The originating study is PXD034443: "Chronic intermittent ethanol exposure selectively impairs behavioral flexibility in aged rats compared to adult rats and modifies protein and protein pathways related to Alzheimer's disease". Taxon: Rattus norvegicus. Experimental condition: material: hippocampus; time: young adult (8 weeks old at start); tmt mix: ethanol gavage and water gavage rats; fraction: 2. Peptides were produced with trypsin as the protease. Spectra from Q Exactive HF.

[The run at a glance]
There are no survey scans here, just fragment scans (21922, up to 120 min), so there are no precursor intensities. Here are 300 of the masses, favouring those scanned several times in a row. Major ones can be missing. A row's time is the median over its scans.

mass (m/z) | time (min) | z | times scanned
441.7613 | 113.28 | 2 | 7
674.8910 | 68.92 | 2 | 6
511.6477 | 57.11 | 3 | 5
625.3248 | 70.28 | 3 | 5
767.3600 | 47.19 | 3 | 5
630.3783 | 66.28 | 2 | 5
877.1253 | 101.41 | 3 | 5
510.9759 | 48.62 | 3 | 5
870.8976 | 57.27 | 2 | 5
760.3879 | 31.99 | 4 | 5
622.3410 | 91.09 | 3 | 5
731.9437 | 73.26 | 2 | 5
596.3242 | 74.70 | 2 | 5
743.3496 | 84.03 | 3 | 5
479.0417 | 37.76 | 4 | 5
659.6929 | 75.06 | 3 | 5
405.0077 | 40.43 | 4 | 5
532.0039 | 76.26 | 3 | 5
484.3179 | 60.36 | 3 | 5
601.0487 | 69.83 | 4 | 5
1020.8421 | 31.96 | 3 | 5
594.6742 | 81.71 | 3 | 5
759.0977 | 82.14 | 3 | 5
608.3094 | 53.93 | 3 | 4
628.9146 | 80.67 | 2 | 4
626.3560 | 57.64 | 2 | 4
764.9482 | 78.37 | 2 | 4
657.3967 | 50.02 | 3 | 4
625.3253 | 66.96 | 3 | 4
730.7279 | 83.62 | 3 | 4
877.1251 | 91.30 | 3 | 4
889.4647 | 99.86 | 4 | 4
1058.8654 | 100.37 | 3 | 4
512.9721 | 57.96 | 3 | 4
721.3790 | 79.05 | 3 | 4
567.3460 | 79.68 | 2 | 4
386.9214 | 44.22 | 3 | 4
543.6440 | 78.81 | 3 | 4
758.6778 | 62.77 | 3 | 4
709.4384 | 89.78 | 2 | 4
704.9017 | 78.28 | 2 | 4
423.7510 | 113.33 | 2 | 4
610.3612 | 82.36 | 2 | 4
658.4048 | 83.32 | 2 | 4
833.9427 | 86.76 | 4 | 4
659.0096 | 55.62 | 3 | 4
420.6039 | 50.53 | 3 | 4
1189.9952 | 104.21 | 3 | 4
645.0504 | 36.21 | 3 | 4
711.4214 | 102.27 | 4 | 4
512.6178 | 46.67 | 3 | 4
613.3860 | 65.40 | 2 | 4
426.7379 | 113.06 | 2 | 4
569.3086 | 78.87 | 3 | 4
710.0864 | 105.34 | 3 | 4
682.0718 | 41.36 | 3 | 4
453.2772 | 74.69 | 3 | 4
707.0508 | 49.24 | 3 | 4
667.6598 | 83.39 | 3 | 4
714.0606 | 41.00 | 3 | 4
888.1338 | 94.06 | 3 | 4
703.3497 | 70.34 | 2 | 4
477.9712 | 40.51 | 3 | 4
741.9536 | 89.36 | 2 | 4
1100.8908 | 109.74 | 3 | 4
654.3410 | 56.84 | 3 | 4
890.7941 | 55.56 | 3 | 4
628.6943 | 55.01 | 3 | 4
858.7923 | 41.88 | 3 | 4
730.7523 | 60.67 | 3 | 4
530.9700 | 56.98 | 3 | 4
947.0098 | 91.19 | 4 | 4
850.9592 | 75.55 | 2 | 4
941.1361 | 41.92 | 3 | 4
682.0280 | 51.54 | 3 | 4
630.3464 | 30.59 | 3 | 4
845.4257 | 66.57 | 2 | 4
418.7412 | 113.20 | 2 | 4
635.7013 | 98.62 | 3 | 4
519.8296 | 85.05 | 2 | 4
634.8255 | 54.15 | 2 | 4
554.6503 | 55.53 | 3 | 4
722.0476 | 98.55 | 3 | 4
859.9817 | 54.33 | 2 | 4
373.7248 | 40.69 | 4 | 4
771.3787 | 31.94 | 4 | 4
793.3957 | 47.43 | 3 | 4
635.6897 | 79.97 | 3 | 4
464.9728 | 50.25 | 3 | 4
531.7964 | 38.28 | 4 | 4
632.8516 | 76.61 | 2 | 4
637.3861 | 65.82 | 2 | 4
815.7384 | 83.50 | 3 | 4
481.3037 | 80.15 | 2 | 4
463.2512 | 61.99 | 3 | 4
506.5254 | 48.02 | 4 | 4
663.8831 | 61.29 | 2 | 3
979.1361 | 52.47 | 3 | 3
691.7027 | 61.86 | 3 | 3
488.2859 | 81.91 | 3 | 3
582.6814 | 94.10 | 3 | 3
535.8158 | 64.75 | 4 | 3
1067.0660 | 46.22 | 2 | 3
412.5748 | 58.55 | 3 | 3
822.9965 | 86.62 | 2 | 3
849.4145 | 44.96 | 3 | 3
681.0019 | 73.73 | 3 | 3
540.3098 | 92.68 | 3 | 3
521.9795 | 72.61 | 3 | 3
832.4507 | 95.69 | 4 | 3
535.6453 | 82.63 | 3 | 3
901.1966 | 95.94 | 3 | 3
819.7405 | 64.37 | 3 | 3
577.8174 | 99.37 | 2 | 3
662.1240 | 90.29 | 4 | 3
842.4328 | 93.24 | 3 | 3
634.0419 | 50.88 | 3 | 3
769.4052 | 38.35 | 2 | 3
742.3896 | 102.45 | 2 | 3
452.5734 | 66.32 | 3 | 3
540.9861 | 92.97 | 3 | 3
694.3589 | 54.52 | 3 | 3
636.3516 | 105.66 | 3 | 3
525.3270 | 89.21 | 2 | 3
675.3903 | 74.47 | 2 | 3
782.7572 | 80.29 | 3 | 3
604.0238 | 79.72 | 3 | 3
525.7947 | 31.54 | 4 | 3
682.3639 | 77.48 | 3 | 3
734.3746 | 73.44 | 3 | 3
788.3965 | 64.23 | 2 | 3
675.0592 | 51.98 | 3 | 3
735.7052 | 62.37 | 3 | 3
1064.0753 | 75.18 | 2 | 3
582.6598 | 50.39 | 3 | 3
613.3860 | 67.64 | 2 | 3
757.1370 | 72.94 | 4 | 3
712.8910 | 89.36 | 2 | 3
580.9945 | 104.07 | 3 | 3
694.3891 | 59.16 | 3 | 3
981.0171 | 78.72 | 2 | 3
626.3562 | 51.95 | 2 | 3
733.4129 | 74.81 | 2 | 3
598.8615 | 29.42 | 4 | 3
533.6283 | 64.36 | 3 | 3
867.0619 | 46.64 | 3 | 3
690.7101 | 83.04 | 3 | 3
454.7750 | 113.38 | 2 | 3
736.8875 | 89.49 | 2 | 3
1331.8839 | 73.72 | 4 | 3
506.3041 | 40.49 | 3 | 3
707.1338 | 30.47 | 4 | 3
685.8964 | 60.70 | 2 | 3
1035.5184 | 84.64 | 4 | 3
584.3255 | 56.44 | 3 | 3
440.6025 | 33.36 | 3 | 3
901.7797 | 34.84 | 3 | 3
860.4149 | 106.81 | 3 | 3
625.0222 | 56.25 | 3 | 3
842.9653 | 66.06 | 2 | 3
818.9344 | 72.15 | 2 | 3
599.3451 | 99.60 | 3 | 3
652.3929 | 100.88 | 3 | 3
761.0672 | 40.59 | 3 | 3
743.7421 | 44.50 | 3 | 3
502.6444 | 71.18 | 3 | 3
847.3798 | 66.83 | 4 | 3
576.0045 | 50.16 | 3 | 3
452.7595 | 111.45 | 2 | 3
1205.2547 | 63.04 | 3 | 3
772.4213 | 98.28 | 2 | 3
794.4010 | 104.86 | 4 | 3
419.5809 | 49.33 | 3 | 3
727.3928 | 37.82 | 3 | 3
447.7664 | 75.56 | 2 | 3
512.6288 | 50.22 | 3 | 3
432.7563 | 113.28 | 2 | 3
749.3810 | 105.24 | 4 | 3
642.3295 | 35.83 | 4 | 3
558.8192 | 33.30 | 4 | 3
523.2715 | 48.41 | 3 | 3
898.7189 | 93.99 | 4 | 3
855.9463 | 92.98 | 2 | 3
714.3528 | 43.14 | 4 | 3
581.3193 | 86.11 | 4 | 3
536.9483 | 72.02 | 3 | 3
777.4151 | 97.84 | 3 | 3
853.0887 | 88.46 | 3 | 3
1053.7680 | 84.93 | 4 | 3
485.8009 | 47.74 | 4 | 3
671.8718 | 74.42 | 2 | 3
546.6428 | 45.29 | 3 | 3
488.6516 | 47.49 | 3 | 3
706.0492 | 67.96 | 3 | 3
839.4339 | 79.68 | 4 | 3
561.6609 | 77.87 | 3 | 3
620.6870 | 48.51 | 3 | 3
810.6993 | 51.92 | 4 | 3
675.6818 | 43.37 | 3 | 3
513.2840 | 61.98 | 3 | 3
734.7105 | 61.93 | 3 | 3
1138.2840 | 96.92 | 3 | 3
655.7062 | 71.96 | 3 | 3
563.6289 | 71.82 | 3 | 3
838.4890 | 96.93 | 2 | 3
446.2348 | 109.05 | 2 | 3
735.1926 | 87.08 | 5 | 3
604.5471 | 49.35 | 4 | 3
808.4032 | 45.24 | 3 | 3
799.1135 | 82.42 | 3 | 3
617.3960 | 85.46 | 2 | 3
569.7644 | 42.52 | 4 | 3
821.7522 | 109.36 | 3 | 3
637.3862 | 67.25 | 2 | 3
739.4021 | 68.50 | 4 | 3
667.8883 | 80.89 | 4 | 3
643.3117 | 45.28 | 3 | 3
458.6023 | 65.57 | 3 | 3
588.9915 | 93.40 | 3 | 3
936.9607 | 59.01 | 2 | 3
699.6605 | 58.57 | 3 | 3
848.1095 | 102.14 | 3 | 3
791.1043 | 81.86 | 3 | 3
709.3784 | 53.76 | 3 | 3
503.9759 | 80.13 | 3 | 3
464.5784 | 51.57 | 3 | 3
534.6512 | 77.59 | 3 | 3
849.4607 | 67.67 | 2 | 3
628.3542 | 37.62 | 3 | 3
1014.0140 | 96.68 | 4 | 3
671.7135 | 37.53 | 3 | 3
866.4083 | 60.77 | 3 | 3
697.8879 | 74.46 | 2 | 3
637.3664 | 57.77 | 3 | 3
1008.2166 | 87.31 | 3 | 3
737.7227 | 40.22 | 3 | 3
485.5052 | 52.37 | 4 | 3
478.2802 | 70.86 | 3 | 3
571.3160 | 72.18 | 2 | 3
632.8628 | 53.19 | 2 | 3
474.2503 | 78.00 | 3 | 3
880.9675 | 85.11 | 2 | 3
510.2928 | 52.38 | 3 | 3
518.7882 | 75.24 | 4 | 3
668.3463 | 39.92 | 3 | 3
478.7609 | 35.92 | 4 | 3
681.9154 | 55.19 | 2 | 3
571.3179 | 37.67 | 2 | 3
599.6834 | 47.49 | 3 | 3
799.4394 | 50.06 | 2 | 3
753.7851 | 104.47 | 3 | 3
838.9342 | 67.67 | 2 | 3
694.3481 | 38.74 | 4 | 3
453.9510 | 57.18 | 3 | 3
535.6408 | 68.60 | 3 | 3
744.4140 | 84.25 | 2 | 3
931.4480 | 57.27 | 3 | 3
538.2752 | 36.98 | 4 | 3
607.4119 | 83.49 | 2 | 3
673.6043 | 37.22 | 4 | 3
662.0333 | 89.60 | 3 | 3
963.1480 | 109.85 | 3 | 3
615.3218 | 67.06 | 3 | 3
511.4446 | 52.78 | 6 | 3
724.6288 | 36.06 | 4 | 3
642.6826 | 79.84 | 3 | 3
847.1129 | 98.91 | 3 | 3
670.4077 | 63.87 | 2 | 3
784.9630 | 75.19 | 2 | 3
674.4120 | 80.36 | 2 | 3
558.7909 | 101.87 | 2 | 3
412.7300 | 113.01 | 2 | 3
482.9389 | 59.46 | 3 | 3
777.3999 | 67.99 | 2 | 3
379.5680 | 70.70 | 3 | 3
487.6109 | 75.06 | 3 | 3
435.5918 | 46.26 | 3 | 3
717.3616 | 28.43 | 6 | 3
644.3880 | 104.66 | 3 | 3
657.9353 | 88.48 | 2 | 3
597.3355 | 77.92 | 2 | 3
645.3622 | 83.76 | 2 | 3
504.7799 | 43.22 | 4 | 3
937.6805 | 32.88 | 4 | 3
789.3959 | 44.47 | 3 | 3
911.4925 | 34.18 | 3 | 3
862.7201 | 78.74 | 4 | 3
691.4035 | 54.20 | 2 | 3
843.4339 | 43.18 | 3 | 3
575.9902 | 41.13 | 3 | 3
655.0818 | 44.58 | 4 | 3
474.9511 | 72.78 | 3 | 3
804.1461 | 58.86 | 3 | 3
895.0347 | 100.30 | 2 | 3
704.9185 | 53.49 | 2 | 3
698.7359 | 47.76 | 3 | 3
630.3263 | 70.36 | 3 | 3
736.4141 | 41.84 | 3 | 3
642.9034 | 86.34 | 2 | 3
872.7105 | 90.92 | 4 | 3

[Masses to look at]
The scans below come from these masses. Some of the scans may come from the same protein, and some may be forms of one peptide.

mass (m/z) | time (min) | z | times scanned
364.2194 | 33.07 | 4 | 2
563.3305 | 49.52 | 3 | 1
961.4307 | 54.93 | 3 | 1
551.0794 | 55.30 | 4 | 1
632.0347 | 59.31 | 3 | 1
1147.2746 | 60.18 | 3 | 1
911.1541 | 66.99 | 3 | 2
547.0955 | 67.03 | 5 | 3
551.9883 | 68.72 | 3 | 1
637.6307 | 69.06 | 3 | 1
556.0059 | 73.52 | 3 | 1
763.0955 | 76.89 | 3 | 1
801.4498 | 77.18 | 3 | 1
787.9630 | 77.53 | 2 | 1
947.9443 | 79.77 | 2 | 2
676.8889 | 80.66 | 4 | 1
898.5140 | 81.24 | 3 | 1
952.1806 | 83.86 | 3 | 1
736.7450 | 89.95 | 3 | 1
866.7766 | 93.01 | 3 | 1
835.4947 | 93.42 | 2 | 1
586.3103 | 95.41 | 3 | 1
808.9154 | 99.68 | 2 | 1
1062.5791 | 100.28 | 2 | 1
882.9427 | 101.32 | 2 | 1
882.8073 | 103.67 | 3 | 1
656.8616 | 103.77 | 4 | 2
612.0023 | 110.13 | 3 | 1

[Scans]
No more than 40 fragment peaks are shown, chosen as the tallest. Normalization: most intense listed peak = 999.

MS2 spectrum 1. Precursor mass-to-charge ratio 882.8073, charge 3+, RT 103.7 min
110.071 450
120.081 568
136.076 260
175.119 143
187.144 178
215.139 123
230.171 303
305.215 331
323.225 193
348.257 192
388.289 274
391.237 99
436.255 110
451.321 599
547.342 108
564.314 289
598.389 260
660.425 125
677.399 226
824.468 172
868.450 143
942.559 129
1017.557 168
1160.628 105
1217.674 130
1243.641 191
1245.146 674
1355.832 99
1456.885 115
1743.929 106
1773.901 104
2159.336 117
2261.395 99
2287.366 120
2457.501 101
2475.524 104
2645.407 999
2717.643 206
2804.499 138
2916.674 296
Likeliest peptide: (+304.21)-TLGTAAAGPELAELQEMWK(+304.21), carrying a sodium ion in place of a proton (+21.982 Da) at an undetermined site
Probability correct: 40%
Other candidates: (+304.21)-GGGASLSGRMRGDATPPLSIAQSR (confidence 20%); other (confidence 40%)
Different peptides fit this precursor.
Peak annotations (first sequence): 451.321 y(1), 305.215 tag ion, 1160.628 y(6)

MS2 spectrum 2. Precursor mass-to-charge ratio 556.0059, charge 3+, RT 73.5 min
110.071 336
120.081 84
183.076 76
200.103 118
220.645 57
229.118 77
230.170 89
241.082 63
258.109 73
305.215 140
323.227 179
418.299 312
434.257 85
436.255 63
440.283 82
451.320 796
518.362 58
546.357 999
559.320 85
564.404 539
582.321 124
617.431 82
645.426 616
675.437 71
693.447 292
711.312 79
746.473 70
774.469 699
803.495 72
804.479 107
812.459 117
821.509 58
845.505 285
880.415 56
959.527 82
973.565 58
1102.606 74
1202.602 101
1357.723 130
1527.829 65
Likeliest peptide: (+304.21)-LQVEAQELK(+304.21)
Probability correct: 99%
Peak annotations: 546.357 b(2), 451.320 y(1), 774.469 b(4), 645.426 b(3), 564.404 y(2), 418.299 b(1), 693.447 y(3), 845.505 b(5), 305.215 tag ion, 200.103 AQ internal, 804.479 y(4)-17, 617.431 a(3), 229.118 VE internal, 1102.606 b(7), 258.109 QE internal, 803.495 y(4)-18, 675.437 y(3)-18, 746.473 a(4), 821.509 y(4), 973.565 b(6), 518.362 a(2)

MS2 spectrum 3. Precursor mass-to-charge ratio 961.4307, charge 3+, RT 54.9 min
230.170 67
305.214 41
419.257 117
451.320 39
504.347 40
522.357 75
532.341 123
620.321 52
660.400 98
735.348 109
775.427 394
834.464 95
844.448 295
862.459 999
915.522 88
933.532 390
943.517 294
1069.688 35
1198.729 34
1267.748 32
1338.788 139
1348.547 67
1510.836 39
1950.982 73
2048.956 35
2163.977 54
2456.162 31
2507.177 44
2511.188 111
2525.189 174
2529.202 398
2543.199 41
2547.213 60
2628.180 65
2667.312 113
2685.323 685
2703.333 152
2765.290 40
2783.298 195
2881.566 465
Likeliest peptide: (+304.21)-AEDDGGES(+79.97)EGDAS(+79.97)EK(+304.21)DAK(+304.21)
Probability correct: 90%
Peak annotations: 1338.788 y(7)-98, 735.348 b(4), 522.357 y(2), 1348.547 b(11)-98, 620.321 b(3), 305.214 tag ion, 504.347 y(2)-18, 451.320 y(1), 1510.836 y(9)-98, 1069.688 y(4), 1198.729 y(5), 1267.748 y(6)-98

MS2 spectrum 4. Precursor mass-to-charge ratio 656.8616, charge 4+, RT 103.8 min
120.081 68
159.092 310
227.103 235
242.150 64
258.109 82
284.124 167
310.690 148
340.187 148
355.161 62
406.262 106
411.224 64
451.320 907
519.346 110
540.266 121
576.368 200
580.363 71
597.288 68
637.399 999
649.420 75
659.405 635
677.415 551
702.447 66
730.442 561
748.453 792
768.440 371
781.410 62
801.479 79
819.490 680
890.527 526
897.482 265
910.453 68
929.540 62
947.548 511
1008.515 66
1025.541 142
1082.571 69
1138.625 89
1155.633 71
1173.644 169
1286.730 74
Likeliest peptide: (+304.21)-TLGTAAAGPELAELQEMWK(+304.21)
Probability correct: 99%
Peak annotations: 637.399 y(2), 451.320 y(1), 748.453 b(5), 819.490 b(6), 659.405 b(4)-18, 730.442 b(5)-18, 677.415 b(4), 890.527 b(7), 947.548 b(8), 768.440 y(3), 159.092 imm. W, 897.482 y(4), 227.103 PE internal, 576.368 b(3), 1173.644 b(10), 284.124 GPE internal, 310.690 y(2)-17^2+, 340.187 PEL internal, 1025.541 y(5), 540.266 PELAE internal, 519.346 b(2), 406.262 b(1), 1138.625 y(6), 258.109 QE internal, 801.479 b(6)-18, 649.420 a(4), 1286.730 b(11), 1155.633 b(10)-18, 1008.515 y(5)-17, 242.150 LQ internal, 411.224 PELA internal, 355.161 AGPE internal, 929.540 b(8)-18

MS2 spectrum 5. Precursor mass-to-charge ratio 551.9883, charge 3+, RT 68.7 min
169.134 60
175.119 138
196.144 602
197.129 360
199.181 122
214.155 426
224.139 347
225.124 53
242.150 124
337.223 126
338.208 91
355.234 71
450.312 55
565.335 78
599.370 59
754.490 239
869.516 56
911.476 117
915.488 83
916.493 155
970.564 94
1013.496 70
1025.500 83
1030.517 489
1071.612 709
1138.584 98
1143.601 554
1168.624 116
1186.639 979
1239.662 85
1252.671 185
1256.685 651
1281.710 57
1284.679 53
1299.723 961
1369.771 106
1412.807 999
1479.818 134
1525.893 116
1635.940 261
Likeliest peptide: QLLLDTTDK(+304.21)FR
Probability correct: 99%
Peak annotations: 1412.807 y(9), 1186.639 y(7), 1299.723 y(8), 1071.612 y(6), 214.155 a(2), 224.139 b(2)-18, 754.490 y(3), 175.119 y(1), 337.223 b(3)-18, 242.150 b(2), 1525.893 y(10), 1168.624 y(7)-18, 970.564 y(5), 338.208 b(3)-17, 565.335 b(5)-18, 355.234 b(3), 1281.710 y(8)-18, 869.516 y(4), 450.312 b(4)-18, 225.124 b(2)-17

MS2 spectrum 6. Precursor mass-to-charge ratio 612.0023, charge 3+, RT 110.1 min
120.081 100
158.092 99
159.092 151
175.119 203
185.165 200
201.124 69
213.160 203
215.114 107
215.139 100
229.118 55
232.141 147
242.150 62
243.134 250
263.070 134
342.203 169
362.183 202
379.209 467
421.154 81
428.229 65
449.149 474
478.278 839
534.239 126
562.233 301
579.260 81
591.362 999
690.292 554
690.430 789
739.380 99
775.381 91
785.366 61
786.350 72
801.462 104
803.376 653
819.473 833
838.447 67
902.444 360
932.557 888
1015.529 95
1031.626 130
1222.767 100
Likeliest peptide: M(+15.99)DWLQLVLEVLVFGR
Probability correct: 99%
Peak annotations: 591.362 y(5), 932.557 y(8), 478.278 y(4), 819.473 y(7), 690.430 y(6), 803.376 b(6), 690.292 b(5), 449.149 b(3), 379.209 y(3), 902.444 b(7), 562.233 b(4), 243.134 LE internal, 213.160 LV internal, 175.119 y(1), 362.183 y(3)-17, 185.165 LV-28 internal, 342.203 VLE internal, 159.092 imm. W, 232.141 y(2), 263.070 b(2), 1031.626 y(9), 534.239 a(4), 215.114 y(2)-17, 801.462 y(7)-18, 215.139 LE-28 internal, 120.081 imm. F, 739.380 b(6)-64, 158.092 y(1)-17, 1015.529 b(8), 775.381 a(6), 421.154 a(3), 786.350 b(6)-17, 201.124 EV-28 internal, 838.447 b(7)-64, 428.229 WLQ internal, 242.150 LQ internal, 785.366 b(6)-18, 229.118 EV internal

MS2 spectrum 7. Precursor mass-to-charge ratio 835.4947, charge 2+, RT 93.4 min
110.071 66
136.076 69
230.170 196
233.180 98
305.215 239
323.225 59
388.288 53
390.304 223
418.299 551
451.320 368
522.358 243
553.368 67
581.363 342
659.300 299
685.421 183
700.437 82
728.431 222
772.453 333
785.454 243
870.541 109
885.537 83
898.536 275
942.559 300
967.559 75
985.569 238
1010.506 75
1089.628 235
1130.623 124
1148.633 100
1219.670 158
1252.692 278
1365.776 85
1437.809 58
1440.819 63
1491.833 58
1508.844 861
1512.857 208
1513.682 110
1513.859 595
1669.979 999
Likeliest peptide: (+304.21)-LYFGLSYAK(+304.21)
Probability correct: 99%
Peak annotations: 1669.979 precursor, 418.299 b(1), 451.320 y(1), 581.363 b(2), 772.453 y(4), 942.559 y(6), 1252.692 y(8), 898.536 b(5), 522.358 y(2), 785.454 b(4), 305.215 tag ion, 985.569 b(6), 1089.628 y(7), 390.304 a(1), 728.431 b(3), 685.421 y(3), 1219.670 b(8), 1130.623 b(7)-18, 870.541 a(5), 1148.633 b(7), 885.537 y(5), 700.437 a(3), 967.559 b(6)-18, 136.076 imm. Y, 553.368 a(2)

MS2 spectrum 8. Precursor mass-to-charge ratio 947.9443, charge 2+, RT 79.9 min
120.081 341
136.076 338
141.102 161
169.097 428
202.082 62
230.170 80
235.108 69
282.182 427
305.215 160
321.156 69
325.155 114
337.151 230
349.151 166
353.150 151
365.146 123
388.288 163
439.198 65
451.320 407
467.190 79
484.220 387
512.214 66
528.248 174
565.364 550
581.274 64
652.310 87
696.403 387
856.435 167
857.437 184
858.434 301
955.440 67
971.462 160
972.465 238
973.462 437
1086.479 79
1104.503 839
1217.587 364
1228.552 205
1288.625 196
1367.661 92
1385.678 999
Likeliest peptide: FSGGYPALMDC(+57.02)MNK(+304.21)
Probability correct: 99%
Peak annotations: 565.364 y(2), 282.182 PAL internal, 451.320 y(1), 484.220 a(5), 696.403 y(3), 120.081 imm. F, 136.076 imm. Y, 528.248 PALMD internal, 856.435 y(4), 349.151 b(4), 971.462 y(5), 305.215 tag ion, 365.146 SGGY internal, 235.108 b(2), 321.156 a(4), 512.214 b(5), 202.082 SGG internal

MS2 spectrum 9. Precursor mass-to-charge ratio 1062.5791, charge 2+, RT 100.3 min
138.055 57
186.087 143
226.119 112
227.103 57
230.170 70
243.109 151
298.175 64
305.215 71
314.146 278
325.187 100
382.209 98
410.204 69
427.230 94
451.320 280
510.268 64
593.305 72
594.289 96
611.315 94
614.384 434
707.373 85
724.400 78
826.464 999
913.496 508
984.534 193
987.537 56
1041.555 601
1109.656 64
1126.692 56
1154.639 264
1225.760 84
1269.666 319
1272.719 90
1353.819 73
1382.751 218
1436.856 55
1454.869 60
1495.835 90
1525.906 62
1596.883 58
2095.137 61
Likeliest peptide: NAGALTTLLDLGASPDYK(+304.21)
Probability correct: 99%
Peak annotations: 826.464 y(4), 1041.555 y(7), 913.496 y(5), 614.384 y(2), 1269.666 y(9), 451.320 y(1), 314.146 b(4), 1154.639 y(8), 1382.751 y(10), 984.534 y(6), 243.109 b(3), 186.087 b(2), 611.315 b(7)-18, 427.230 b(5), 1495.835 y(11), 724.400 b(8)-18, 305.215 tag ion, 410.204 b(5)-17, 510.268 b(6)-18, 1596.883 y(12)

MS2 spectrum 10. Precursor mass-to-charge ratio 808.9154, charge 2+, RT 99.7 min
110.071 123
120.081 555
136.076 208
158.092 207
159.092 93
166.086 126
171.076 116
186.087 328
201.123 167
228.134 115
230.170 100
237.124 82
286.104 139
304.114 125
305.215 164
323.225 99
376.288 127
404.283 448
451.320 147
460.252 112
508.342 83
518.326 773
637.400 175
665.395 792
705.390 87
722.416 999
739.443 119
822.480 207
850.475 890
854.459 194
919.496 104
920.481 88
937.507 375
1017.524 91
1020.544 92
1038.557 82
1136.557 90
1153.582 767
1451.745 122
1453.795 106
Likeliest peptide: (+304.21)-VNFGQSTDLNAF
Probability correct: 99%
Peak annotations: 722.416 b(4), 850.475 b(5), 665.395 b(3), 518.326 b(2), 1153.582 b(8), 120.081 imm. F, 404.283 b(1), 937.507 b(6), 186.087 GQ internal, 158.092 GQ-28 internal, 822.480 a(5), 637.400 a(3), 305.215 tag ion, 286.104 STD-18 internal, 376.288 a(1), 166.086 y(1), 304.114 STD internal, 1451.745 b(11), 228.134 LN internal, 919.496 b(6)-18, 1020.544 b(7)-18, 1136.557 b(8)-17, 920.481 b(6)-17, 705.390 b(4)-17, 237.124 y(2), 1038.557 b(7)

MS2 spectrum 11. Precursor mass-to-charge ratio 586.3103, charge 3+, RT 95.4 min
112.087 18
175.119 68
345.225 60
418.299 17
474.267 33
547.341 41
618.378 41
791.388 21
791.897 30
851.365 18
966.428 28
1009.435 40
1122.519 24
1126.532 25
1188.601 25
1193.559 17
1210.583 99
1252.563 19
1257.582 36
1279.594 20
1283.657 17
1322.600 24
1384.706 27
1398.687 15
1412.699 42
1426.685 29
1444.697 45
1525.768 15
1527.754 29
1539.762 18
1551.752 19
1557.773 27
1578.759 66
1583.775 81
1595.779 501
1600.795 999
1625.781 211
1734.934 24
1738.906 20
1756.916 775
Likeliest peptide: no reliable match

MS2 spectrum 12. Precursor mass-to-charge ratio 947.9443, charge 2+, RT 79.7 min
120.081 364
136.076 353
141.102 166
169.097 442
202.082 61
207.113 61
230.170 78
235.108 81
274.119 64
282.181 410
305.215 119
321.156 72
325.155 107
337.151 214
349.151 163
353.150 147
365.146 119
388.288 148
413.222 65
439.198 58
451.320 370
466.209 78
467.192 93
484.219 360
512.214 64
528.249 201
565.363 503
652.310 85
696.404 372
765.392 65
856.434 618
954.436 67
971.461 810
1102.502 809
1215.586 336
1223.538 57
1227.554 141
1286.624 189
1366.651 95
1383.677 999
The same precursor as scan 8 and at about the same time. Recurring here: that scan's b(2), b(4), b(5), y(1), y(2), y(3), y(4) and y(5).
Likeliest peptide: FSGGYPALMDC(+57.02)MNK(+304.21)
Probability correct: 99%
Peak annotations: 1383.677 y(9), 971.461 y(5), 1102.502 y(6), 856.434 y(4), 565.363 y(2), 169.097 PA internal, 282.181 PAL internal, 696.404 y(3), 451.320 y(1), 120.081 imm. F, 484.219 a(5), 136.076 imm. Y, 1215.586 y(7), 528.249 PALMD internal, 1286.624 y(8), 141.102 PA-28 internal, 349.151 b(4), 365.146 SGGY internal, 305.215 tag ion, 1366.651 y(9)-17, 235.108 b(2), 321.156 a(4), 954.436 y(5)-17, 413.222 PALM internal, 512.214 b(5), 274.119 b(3)-18, 202.082 SGG internal, 207.113 a(2)

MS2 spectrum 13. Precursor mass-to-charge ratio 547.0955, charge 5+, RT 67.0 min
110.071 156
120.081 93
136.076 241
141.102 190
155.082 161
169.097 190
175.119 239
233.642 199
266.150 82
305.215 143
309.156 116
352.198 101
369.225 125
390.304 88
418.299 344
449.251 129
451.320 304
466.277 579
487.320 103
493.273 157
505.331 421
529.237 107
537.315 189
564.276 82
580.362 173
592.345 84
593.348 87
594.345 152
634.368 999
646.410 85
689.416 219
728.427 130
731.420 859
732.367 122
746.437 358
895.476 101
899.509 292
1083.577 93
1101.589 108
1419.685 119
Likeliest peptide: (+304.21)-ISPSGPGGSGPAPGPGPASPAPPAPPPR
Probability correct: 90%
Peak annotations: 634.368 y(6), 731.420 y(7), 466.277 y(4), 505.331 b(2), 746.437 b(5), 418.299 b(1), 899.509 y(9), 175.119 y(1), 689.416 b(4), 233.642 y(4)^2+, 141.102 PA-28 internal, 169.097 PA internal, 537.315 y(5), 155.082 GP internal, 305.215 tag ion, 728.427 b(5)-18, 449.251 y(4)-17, 369.225 y(3), 309.156 PGPG internal, 1101.589 b(10), 487.320 b(2)-18, 352.198 y(3)-17, 1083.577 b(10)-18, 390.304 a(1), 266.150 PAP internal

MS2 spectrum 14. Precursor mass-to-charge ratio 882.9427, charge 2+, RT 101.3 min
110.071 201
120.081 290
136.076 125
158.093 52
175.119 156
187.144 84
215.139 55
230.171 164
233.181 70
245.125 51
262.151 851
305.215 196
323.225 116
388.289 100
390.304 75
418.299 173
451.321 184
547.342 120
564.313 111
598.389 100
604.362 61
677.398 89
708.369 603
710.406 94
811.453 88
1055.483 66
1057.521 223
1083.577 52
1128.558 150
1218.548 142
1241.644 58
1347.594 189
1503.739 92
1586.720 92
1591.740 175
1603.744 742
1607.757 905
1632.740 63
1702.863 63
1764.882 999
Likeliest peptide: (+304.21)-LEYTMDALFDSR
Probability correct: 99%
Peak annotations: 1764.882 precursor, 262.151 y(2), 708.369 y(6), 120.081 imm. F, 1057.521 b(6), 305.215 tag ion, 1347.594 y(11), 418.299 b(1), 175.119 y(1), 1128.558 b(7), 1218.548 y(10), 136.076 imm. Y, 547.342 b(2), 710.406 b(3), 1503.739 b(10), 811.453 b(4), 390.304 a(1), 1055.483 y(9), 1241.644 b(8), 158.093 y(1)-17, 245.125 y(2)-17

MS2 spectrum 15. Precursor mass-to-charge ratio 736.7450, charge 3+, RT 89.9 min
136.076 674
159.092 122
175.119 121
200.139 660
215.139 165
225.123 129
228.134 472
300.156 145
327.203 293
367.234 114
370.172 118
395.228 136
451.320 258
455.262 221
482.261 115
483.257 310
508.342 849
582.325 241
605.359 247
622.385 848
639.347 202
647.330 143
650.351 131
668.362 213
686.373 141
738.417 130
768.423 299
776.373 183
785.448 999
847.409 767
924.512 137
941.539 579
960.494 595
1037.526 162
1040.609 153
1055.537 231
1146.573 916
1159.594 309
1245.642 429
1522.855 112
Likeliest peptide: ELGLSSVPASGGLVGVYNGK(+304.21)
Probability correct: 90%
Peak annotations: 785.448 y(4), 508.342 y(2), 622.385 y(3), 136.076 imm. Y, 941.539 y(6), 228.134 GGL internal, 483.257 PASGGL internal, 768.423 y(4)-17, 327.203 GGLV internal, 451.320 y(1), 605.359 y(3)-17, 1055.537 b(12), 668.362 b(7)-18, 215.139 a(2), 1037.526 b(12)-18, 1040.609 y(7), 300.156 b(3), 686.373 b(7), 924.512 y(6)-17, 395.228 b(4)-18, 225.123 b(2)-18, 370.172 PASGG internal, 482.261 b(5)-18, 1522.855 y(13)

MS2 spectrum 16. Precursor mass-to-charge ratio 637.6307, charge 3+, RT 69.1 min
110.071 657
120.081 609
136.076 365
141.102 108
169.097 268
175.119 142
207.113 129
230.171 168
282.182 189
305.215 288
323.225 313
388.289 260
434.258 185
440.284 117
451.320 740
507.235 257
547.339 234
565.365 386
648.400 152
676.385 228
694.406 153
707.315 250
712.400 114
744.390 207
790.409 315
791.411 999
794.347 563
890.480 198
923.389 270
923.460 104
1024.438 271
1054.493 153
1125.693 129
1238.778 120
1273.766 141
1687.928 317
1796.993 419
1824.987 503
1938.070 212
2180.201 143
Relative to scan 8, this peptide measures about 16.00 Da heavier. Recurring here: scan 8's y(1) and y(2). Moved by the same mass: that scan's y(3) to 712.400.
Likeliest peptide: FSGGYPALMDC(+57.02)M(+15.99)NK(+304.21)
Probability correct: 60%
Other candidates: other (confidence 40%)
Peak annotations: 451.320 y(1), 120.081 imm. F, 565.365 y(2), 136.076 imm. Y, 305.215 tag ion, 282.182 PAL internal, 1054.493 y(6)-64, 648.400 y(3)-64, 207.113 a(2), 712.400 y(3), 923.460 y(5)-64

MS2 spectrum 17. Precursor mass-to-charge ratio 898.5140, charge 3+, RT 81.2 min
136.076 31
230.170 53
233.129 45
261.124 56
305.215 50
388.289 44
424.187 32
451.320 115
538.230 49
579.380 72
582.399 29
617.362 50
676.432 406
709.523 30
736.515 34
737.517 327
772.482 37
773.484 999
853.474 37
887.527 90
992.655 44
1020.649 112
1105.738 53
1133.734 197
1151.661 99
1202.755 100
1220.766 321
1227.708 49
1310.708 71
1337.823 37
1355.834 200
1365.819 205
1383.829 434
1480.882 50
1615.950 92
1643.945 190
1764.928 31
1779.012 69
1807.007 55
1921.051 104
Likeliest peptide: (+304.21)-K(+304.21)PWLSYPYYNPPQK(+304.21)
Probability correct: 99%
Peak annotations: 773.484 y(4), 1383.829 b(6), 676.432 y(3), 737.517 b(1), 1220.766 b(5), 1365.819 b(6)-18, 1355.834 a(6), 1133.734 b(4), 1643.945 b(8), 451.320 y(1), 1020.649 b(3), 1921.051 b(10), 1202.755 b(5)-18, 1615.950 a(8), 887.527 y(5), 579.380 y(2), 1310.708 y(8), 1779.012 a(9), 261.124 YP internal, 1807.007 b(9), 1105.738 a(4), 305.215 tag ion, 1480.882 b(7), 538.230 PYYN internal, 233.129 YP-28 internal, 992.655 a(3), 424.187 YPY internal, 136.076 imm. Y, 709.523 a(1)

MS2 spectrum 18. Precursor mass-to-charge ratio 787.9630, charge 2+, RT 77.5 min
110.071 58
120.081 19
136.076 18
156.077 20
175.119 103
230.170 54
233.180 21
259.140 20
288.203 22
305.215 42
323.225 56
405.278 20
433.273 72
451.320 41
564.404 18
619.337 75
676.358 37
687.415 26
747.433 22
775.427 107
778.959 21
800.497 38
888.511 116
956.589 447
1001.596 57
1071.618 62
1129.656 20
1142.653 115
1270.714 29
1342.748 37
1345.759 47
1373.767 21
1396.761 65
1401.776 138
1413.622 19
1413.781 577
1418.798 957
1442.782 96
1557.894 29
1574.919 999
Likeliest peptide: (+304.21)-QADGVLLQAVTR
Probability correct: 99%
Peak annotations: 1574.919 precursor, 956.589 y(9), 888.511 b(6), 1142.653 y(11), 775.427 b(5), 175.119 y(1), 619.337 b(3), 433.273 b(1), 1071.618 y(10), 1001.596 b(7), 305.215 tag ion, 800.497 y(7), 676.358 b(4), 687.415 y(6), 747.433 a(5), 778.959 precursor-18^2+, 1129.656 b(8), 259.140 y(2)-17, 405.278 a(1)

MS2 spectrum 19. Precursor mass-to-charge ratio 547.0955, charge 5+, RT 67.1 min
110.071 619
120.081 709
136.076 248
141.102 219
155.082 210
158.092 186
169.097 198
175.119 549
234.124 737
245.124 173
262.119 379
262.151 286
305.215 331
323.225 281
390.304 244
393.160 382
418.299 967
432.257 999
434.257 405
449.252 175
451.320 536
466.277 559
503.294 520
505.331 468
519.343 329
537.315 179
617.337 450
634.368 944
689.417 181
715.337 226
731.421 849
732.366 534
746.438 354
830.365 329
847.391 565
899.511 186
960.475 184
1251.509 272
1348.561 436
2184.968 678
Same precursor as scan 13 and at about the same time. The peaks in common include scan 13's b(4), b(5), y(1), y(4), y(5), y(6), y(7) and y(9).
Likeliest peptide: (+304.21)-ISPSGPGGSGPAPGPGPASPAPPAPPPR
Probability correct: 90%
Peak annotations: 418.299 b(1), 634.368 y(6), 731.421 y(7), 466.277 y(4), 175.119 y(1), 505.331 b(2), 617.337 y(6)-17, 746.438 b(5), 305.215 tag ion, 390.304 a(1), 158.092 y(1)-17, 899.511 y(9), 689.417 b(4), 537.315 y(5), 449.252 y(4)-17

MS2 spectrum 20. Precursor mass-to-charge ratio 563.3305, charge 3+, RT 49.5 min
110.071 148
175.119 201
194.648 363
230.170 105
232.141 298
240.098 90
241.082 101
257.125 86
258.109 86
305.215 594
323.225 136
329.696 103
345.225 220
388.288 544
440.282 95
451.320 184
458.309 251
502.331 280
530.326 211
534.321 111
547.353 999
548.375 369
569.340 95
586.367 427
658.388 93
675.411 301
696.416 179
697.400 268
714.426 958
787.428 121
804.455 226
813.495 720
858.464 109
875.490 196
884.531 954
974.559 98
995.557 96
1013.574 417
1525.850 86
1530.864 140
Likeliest peptide: (+304.21)-KNQEAVQQLLGR
Probability correct: 60%
Other candidates: K(+304.21)NQEAVQQLLGR (confidence 40%)
These differ only in where the modification sits.
Peak annotations (first sequence): 547.353 b(2), 714.426 y(6), 884.531 y(8), 813.495 y(7), 305.215 tag ion, 586.367 y(5), 1013.574 y(9), 675.411 b(3), 232.141 y(2), 697.400 y(6)-17, 458.309 y(4), 804.455 b(4), 345.225 y(3), 530.326 b(2)-17, 175.119 y(1), 875.490 b(5), 787.428 b(4)-17, 858.464 b(5)-17, 329.696 b(3)-17^2+, 974.559 b(6), 995.557 y(9)-18, 569.340 y(5)-17, 658.388 b(3)-17, 240.098 QE-18 internal, 258.109 QE internal, 257.125 QQ internal

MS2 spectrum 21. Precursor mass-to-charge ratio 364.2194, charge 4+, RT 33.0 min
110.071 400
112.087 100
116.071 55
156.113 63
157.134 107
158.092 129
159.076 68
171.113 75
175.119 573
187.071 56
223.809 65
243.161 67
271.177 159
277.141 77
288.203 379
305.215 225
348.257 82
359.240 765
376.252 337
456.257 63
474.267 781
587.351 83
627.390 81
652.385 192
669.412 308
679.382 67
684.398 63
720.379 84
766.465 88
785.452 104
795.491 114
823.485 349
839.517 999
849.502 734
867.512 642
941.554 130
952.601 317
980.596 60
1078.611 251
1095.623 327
Likeliest peptide: (+304.21)-AHRPTLDALR
Probability correct: 99%
Peak annotations: 839.517 a(5), 474.267 y(4), 359.240 y(3), 849.502 b(5)-18, 867.512 b(5), 175.119 y(1), 110.071 imm. H, 288.203 y(2), 376.252 b(1), 1095.623 b(7), 952.601 a(6), 669.412 b(3), 1078.611 y(9), 305.215 tag ion, 652.385 b(3)-17, 271.177 y(2)-17, 941.554 y(8), 158.092 y(1)-17, 785.452 y(7), 112.087 imm. R-17, 766.465 b(4), 587.351 y(5), 348.257 a(1), 159.076 DA-28 internal, 223.809 b(3)^3+, 456.257 y(4)-18, 980.596 b(6), 187.071 DA internal

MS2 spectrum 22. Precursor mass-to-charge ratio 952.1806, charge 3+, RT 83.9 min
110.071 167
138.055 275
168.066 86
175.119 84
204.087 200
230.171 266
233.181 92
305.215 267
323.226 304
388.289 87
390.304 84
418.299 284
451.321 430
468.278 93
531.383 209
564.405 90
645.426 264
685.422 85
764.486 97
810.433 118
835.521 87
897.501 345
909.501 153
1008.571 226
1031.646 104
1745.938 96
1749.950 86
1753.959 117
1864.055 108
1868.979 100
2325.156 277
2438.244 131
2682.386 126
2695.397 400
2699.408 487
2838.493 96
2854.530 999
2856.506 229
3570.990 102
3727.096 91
Likeliest peptide: (+304.21)-ILPNEDDK(+304.21)FTVQASEGVPMR
Probability correct: 90%
Peak annotations: 2854.530 precursor, 418.299 b(1), 305.215 tag ion, 531.383 b(2), 1753.959 y(13), 1868.979 y(14), 175.119 y(1), 390.304 a(1)

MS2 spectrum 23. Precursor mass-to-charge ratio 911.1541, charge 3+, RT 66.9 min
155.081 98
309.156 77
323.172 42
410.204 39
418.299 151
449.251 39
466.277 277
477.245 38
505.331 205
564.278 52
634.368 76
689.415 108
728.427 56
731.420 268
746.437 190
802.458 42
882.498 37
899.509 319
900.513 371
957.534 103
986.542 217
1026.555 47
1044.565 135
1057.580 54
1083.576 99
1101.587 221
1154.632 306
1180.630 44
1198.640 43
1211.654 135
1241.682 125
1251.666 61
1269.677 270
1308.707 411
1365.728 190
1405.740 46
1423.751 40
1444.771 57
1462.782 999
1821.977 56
The same neutral mass as scan 13, in a different charge state and at about the same time. Recurring here: that scan's b(2), b(4), b(5), b(10), y(4), y(6), y(7) and y(9).
Likeliest peptide: (+304.21)-ISPSGPGGSGPAPGPGPASPAPPAPPPR
Probability correct: 99%
Peak annotations: 1462.782 y(16), 1308.707 y(14), 900.513 b(7), 899.509 y(9), 1154.632 y(12), 466.277 y(4), 1269.677 b(12), 731.420 y(7), 1101.587 b(10), 986.542 y(10), 505.331 b(2), 746.437 b(5), 1365.728 y(15), 418.299 b(1), 1211.654 y(13), 1044.565 b(9), 1241.682 a(12), 689.415 b(4), 957.534 b(8), 1083.576 b(10)-18, 155.081 GP internal, 309.156 PGPG internal, 634.368 y(6), 1251.666 b(12)-18, 1444.771 y(16)-18, 728.427 b(5)-18, 1057.580 y(11), 1026.555 b(9)-18, 1405.740 b(14)-18, 1180.630 b(11)-18, 1198.640 b(11), 802.458 y(8), 323.172 GPAP internal, 1423.751 b(14), 449.251 y(4)-17, 410.204 PGPAS internal, 477.245 PAPGPG internal, 882.498 b(7)-18

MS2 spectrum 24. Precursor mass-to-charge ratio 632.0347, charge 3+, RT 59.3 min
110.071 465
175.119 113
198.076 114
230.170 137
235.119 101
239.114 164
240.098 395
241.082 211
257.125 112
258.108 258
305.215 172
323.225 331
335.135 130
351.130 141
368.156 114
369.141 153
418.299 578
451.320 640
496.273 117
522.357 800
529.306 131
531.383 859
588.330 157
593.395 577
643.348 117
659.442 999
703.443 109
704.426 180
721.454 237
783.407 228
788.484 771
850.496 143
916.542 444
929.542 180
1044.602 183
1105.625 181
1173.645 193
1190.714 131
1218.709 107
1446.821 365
Likeliest peptide: (+304.21)-LLQEQQEQAAK(+304.21)
Probability correct: 99%
Peak annotations: 659.442 b(3), 531.383 b(2), 522.357 y(2), 788.484 b(4), 451.320 y(1), 418.299 b(1), 593.395 y(3), 916.542 b(5), 240.098 QE-18 internal, 258.108 QE internal, 721.454 y(4), 1173.645 b(7), 1044.602 b(6), 704.426 y(4)-17, 305.215 tag ion, 850.496 y(5), 257.125 QQ internal, 703.443 y(4)-18

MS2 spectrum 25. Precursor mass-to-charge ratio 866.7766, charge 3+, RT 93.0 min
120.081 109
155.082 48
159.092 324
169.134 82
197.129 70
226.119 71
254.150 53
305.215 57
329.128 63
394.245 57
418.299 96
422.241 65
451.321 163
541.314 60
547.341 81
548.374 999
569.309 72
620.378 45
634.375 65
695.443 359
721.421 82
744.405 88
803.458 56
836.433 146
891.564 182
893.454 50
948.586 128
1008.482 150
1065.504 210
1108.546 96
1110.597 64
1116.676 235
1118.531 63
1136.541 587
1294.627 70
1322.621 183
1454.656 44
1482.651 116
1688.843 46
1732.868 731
Likeliest peptide: (+304.21)-LESSDGDGAWC(+57.02)PAGPVFPK(+304.21)
Probability correct: 99%
Peak annotations: 548.374 y(2), 1136.541 b(9), 695.443 y(3), 159.092 imm. W, 1116.676 y(8), 1065.504 b(8), 1322.621 b(10), 891.564 y(5), 451.321 y(1), 1008.482 b(7), 836.433 b(5), 948.586 y(6), 1482.651 b(11), 120.081 imm. F, 418.299 b(1), 1108.546 a(9), 169.134 PV-28 internal, 547.341 b(2), 569.309 PAGPVF internal, 226.119 PAG internal, 197.129 PV internal, 1294.627 a(10), 422.241 PAGPV internal, 634.375 b(3), 329.128 C(+57.02)PA internal, 1118.531 b(9)-18, 305.215 tag ion, 254.150 GPV internal, 893.454 b(6), 155.082 GP internal, 1688.843 y(13)-17, 1454.656 a(11)

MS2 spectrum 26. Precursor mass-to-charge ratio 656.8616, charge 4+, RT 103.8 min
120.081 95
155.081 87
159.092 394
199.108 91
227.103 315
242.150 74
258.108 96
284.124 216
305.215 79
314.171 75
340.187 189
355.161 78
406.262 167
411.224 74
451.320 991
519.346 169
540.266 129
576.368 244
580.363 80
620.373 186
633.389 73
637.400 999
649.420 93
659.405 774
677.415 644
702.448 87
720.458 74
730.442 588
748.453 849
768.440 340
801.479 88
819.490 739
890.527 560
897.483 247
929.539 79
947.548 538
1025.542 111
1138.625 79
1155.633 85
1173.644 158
The same precursor as scan 4 and at about the same time. Shared peaks include scan 4's b(8), b(10), y(1), y(2), y(3), y(4), y(5) and y(6).
Likeliest peptide: (+304.21)-TLGTAAAGPELAELQEMWK(+304.21)
Probability correct: 99%
Peak annotations: 637.400 y(2), 451.320 y(1), 748.453 b(5), 659.405 b(4)-18, 819.490 b(6), 677.415 b(4), 730.442 b(5)-18, 890.527 b(7), 947.548 b(8), 159.092 imm. W, 768.440 y(3), 227.103 PE internal, 897.483 y(4), 576.368 b(3), 284.124 GPE internal, 340.187 PEL internal, 620.373 y(2)-17, 519.346 b(2), 406.262 b(1), 1173.644 b(10), 540.266 PELAE internal, 1025.542 y(5), 258.108 QE internal, 649.420 a(4), 199.108 PE-28 internal, 801.479 b(6)-18, 155.081 GP internal, 1155.633 b(10)-18, 1138.625 y(6), 929.539 b(8)-18, 305.215 tag ion, 355.161 AGPE internal, 314.171 ELA internal, 242.150 LQ internal, 411.224 PELA internal, 720.458 a(5)

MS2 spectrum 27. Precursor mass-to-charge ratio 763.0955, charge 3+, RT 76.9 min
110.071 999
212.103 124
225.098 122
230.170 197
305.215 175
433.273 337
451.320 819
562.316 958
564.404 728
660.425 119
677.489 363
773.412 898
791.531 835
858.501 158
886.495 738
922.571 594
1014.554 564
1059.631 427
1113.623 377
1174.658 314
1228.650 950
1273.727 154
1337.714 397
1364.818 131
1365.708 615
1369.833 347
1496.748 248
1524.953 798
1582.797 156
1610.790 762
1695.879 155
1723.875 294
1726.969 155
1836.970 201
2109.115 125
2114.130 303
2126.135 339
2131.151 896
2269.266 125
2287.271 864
Likeliest peptide: (+304.21)-QEPNLQVDHMNLLK(+304.21)
Probability correct: 99%
Peak annotations: 110.071 imm. H, 562.316 b(2), 1228.650 b(8), 773.412 b(4), 2287.271 precursor, 791.531 y(4), 451.320 y(1), 1610.790 b(11), 886.495 b(5), 564.404 y(2), 1365.708 b(9), 922.571 y(5), 1014.554 b(6), 1059.631 y(6), 1337.714 a(9), 1113.623 b(7), 677.489 y(3), 433.273 b(1), 1174.658 y(7), 1723.875 b(12), 1496.748 b(10), 1836.970 b(13), 305.215 tag ion, 858.501 a(5), 1582.797 a(11), 1695.879 a(12), 1273.727 y(8), 212.103 PN internal

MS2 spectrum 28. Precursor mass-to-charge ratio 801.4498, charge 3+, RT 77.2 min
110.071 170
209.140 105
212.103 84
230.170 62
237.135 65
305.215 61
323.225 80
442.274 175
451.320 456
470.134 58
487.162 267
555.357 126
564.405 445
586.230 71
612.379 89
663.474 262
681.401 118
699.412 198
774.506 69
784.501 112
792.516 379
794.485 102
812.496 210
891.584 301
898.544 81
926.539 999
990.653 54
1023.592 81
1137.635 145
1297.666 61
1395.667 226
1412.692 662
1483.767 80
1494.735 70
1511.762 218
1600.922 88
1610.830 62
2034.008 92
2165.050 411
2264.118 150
Likeliest peptide: (+304.21)-HIGSINPNC(+57.02)DVVEVIK(+304.21)
Probability correct: 99%
Peak annotations: 926.539 b(6), 1412.692 b(10), 451.320 y(1), 564.405 y(2), 792.516 y(4), 891.584 y(5), 487.162 PNC(+57.02)D internal, 663.474 y(3), 1395.667 b(10)-17, 1511.762 b(11), 812.496 b(5), 699.412 b(4), 442.274 b(1), 110.071 imm. H, 1137.635 b(8), 555.357 b(2), 681.401 b(4)-18, 784.501 a(5), 794.485 b(5)-18, 612.379 b(3), 212.103 NP internal, 1023.592 b(7), 898.544 a(6), 1483.767 a(11), 586.230 PNC(+57.02)DV internal, 1494.735 b(11)-17, 774.506 y(4)-18, 1610.830 b(12), 305.215 tag ion, 1297.666 b(9), 990.653 y(6)

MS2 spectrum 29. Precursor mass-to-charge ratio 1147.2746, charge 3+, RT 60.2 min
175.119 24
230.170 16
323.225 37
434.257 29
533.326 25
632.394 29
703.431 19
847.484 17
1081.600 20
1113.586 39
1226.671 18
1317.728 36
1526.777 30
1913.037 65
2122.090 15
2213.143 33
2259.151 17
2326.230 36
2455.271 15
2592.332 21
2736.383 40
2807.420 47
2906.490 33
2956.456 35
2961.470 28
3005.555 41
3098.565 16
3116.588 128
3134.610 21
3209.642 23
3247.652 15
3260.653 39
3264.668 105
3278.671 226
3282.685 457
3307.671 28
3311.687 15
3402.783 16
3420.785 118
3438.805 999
Likeliest peptide: (+304.21)-EVVAASHELGQDYEHVTMLRDK(+304.21)FR picked at isotope +1
Probability correct: 60%
Other candidates: other (confidence 40%)
Peak annotations: 3438.805 precursor, 2807.420 y(21), 3005.555 y(23), 2736.383 y(20), 2906.490 y(22), 632.394 b(3), 434.257 b(1), 533.326 b(2), 175.119 y(1), 703.431 b(4), 3247.652 b(23)-17

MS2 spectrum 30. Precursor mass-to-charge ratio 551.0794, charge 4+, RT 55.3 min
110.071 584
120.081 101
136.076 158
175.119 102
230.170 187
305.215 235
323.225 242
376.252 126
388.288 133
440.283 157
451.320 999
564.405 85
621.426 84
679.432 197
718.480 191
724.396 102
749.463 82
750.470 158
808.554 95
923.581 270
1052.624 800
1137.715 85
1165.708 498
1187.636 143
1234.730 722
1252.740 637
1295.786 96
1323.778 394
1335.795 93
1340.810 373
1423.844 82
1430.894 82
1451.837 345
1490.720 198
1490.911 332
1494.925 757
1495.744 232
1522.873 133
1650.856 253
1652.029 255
Likeliest peptide: (+304.21)-AK(+304.21)DELSAQAEVK(+304.21)
Probability correct: 99%
Peak annotations: 451.320 y(1), 1052.624 b(4), 1234.730 b(6)-18, 1252.740 b(6), 1165.708 b(5), 1323.778 b(7), 1451.837 b(8), 923.581 b(3), 305.215 tag ion, 679.432 y(3), 750.470 y(4), 1522.873 b(9), 376.252 b(1), 1295.786 a(7), 808.554 b(2), 1137.715 a(5), 1423.844 a(8)

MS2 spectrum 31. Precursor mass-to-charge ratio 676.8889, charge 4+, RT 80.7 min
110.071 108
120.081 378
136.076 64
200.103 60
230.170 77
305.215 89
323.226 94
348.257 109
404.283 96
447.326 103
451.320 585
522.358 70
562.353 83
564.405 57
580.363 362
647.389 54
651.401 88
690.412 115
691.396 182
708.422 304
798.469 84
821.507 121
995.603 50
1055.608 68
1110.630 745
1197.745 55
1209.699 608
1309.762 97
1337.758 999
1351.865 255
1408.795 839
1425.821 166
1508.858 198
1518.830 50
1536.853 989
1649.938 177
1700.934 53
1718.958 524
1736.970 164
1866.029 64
Likeliest peptide: (+304.21)-K(+304.21)EEDVQAQISFLQEK(+304.21)
Probability correct: 99%
Peak annotations: 1337.758 b(6), 1536.853 b(8), 1408.795 b(7), 1110.630 b(4), 1209.699 b(5), 451.320 y(1), 1718.958 b(10)-18, 120.081 imm. F, 580.363 y(2), 708.422 y(3), 1508.858 a(8), 691.396 y(3)-17, 1649.938 b(9), 1736.970 b(10), 821.507 y(4), 690.412 y(3)-18, 1309.762 a(6), 305.215 tag ion, 562.353 y(2)-18, 1055.608 y(6), 1866.029 b(11)-18, 200.103 QA internal, 1518.830 b(8)-18, 995.603 b(3)

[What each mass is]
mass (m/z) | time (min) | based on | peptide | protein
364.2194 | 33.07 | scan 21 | (+304.21)-AHRPTLDALR | Sptbn2
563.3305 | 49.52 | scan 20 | (+304.21)-KNQEAVQQLLGR (site uncertain) | Sptbn2
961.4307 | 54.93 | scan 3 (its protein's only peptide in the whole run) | (+304.21)-AEDDGGES(+79.97)EGDAS(+79.97)EK(+304.21)DAK(+304.21) | Htatsf1 (rests on one peptide)
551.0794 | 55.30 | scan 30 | (+304.21)-AK(+304.21)DELSAQAEVK(+304.21) | Sptbn2
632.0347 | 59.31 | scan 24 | (+304.21)-LLQEQQEQAAK(+304.21) | Golgb1
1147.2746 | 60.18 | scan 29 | (+304.21)-EVVAASHELGQDYEHVTMLRDK(+304.21)FR picked at isotope +1 (uncertain) | Sptbn2, if the peptide is right
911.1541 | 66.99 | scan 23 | (+304.21)-ISPSGPGGSGPAPGPGPASPAPPAPPPR | Shank3
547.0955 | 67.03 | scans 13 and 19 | (+304.21)-ISPSGPGGSGPAPGPGPASPAPPAPPPR | Shank3
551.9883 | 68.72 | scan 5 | QLLLDTTDK(+304.21)FR | Sptbn2
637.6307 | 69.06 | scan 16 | FSGGYPALMDC(+57.02)M(+15.99)NK(+304.21) (uncertain) | Nipsnap1, if the peptide is right
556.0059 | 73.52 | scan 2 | (+304.21)-LQVEAQELK(+304.21) | Golgb1
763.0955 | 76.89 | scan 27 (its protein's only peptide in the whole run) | (+304.21)-QEPNLQVDHMNLLK(+304.21) | Nucb1 (rests on one peptide)
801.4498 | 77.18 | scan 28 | (+304.21)-HIGSINPNC(+57.02)DVVEVIK(+304.21) | Pdk1
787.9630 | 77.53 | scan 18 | (+304.21)-QADGVLLQAVTR | Celsr2
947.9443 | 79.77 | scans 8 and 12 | FSGGYPALMDC(+57.02)MNK(+304.21) | Nipsnap1
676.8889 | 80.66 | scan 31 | (+304.21)-K(+304.21)EEDVQAQISFLQEK(+304.21) | Akap9
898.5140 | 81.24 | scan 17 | (+304.21)-K(+304.21)PWLSYPYYNPPQK(+304.21) | Pcyox1
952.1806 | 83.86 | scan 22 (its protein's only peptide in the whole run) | (+304.21)-ILPNEDDK(+304.21)FTVQASEGVPMR | Inpp5d (rests on one peptide)
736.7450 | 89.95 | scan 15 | ELGLSSVPASGGLVGVYNGK(+304.21) | Pcyox1
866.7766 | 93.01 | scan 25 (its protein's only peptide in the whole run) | (+304.21)-LESSDGDGAWC(+57.02)PAGPVFPK(+304.21) | Ddr1 (rests on one peptide)
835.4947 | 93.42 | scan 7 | (+304.21)-LYFGLSYAK(+304.21) | Pdpk1
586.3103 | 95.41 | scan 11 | unknown | -
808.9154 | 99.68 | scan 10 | (+304.21)-VNFGQSTDLNAF | Pcyox1
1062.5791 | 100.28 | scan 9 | NAGALTTLLDLGASPDYK(+304.21) | Shank3
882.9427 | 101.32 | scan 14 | (+304.21)-LEYTMDALFDSR | Celsr2
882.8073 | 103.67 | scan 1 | (+304.21)-TLGTAAAGPELAELQEMWK(+304.21) + a sodium ion in place of a proton (+21.982 Da) (site open) (only a guess) | Sptbn2, if the peptide is right
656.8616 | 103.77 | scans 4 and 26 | (+304.21)-TLGTAAAGPELAELQEMWK(+304.21) | Sptbn2
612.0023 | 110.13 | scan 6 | M(+15.99)DWLQLVLEVLVFGR | Sptbn2

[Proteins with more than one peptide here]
- Scans 2 and 24: 2 peptides of Golgin B1 (Golgb1, G3V6A8). These scans cover residues 404-414 and 1738-1746 of its 3228 residues.
- Scans 4, 5, 6, 20, 21, 26 and 30: 6 peptides of Spectrin beta chain, non-erythrocytic 2 (Sptbn2, Q9QWN8). These scans cover residues 798-807, 1262-1273, 1553-1571, 1617-1628, 1901-1911 and 2006-2020 of its 2388 residues. Scans 1 and 29 may belong here too.
- Scans 9, 13, 19 and 23: 2 peptides of SH3 and multiple ankyrin repeat domains protein 3 (Shank3, Q9JLU4). These scans cover residues 195-212 and 433-460 of its 1740 residues.
- Scans 10, 15 and 17: 3 peptides of Prenylcysteine oxidase 1 (Pcyox1, Q99ML5). These scans cover residues 105-124, 223-234 and 430-443 of its 504 residues.
- Scans 14 and 18: 2 peptides of Cadherin EGF LAG seven-pass G-type receptor 2 (Celsr2, A6HV01). These scans cover residues 216-227 and 1648-1659 of its 2919 residues.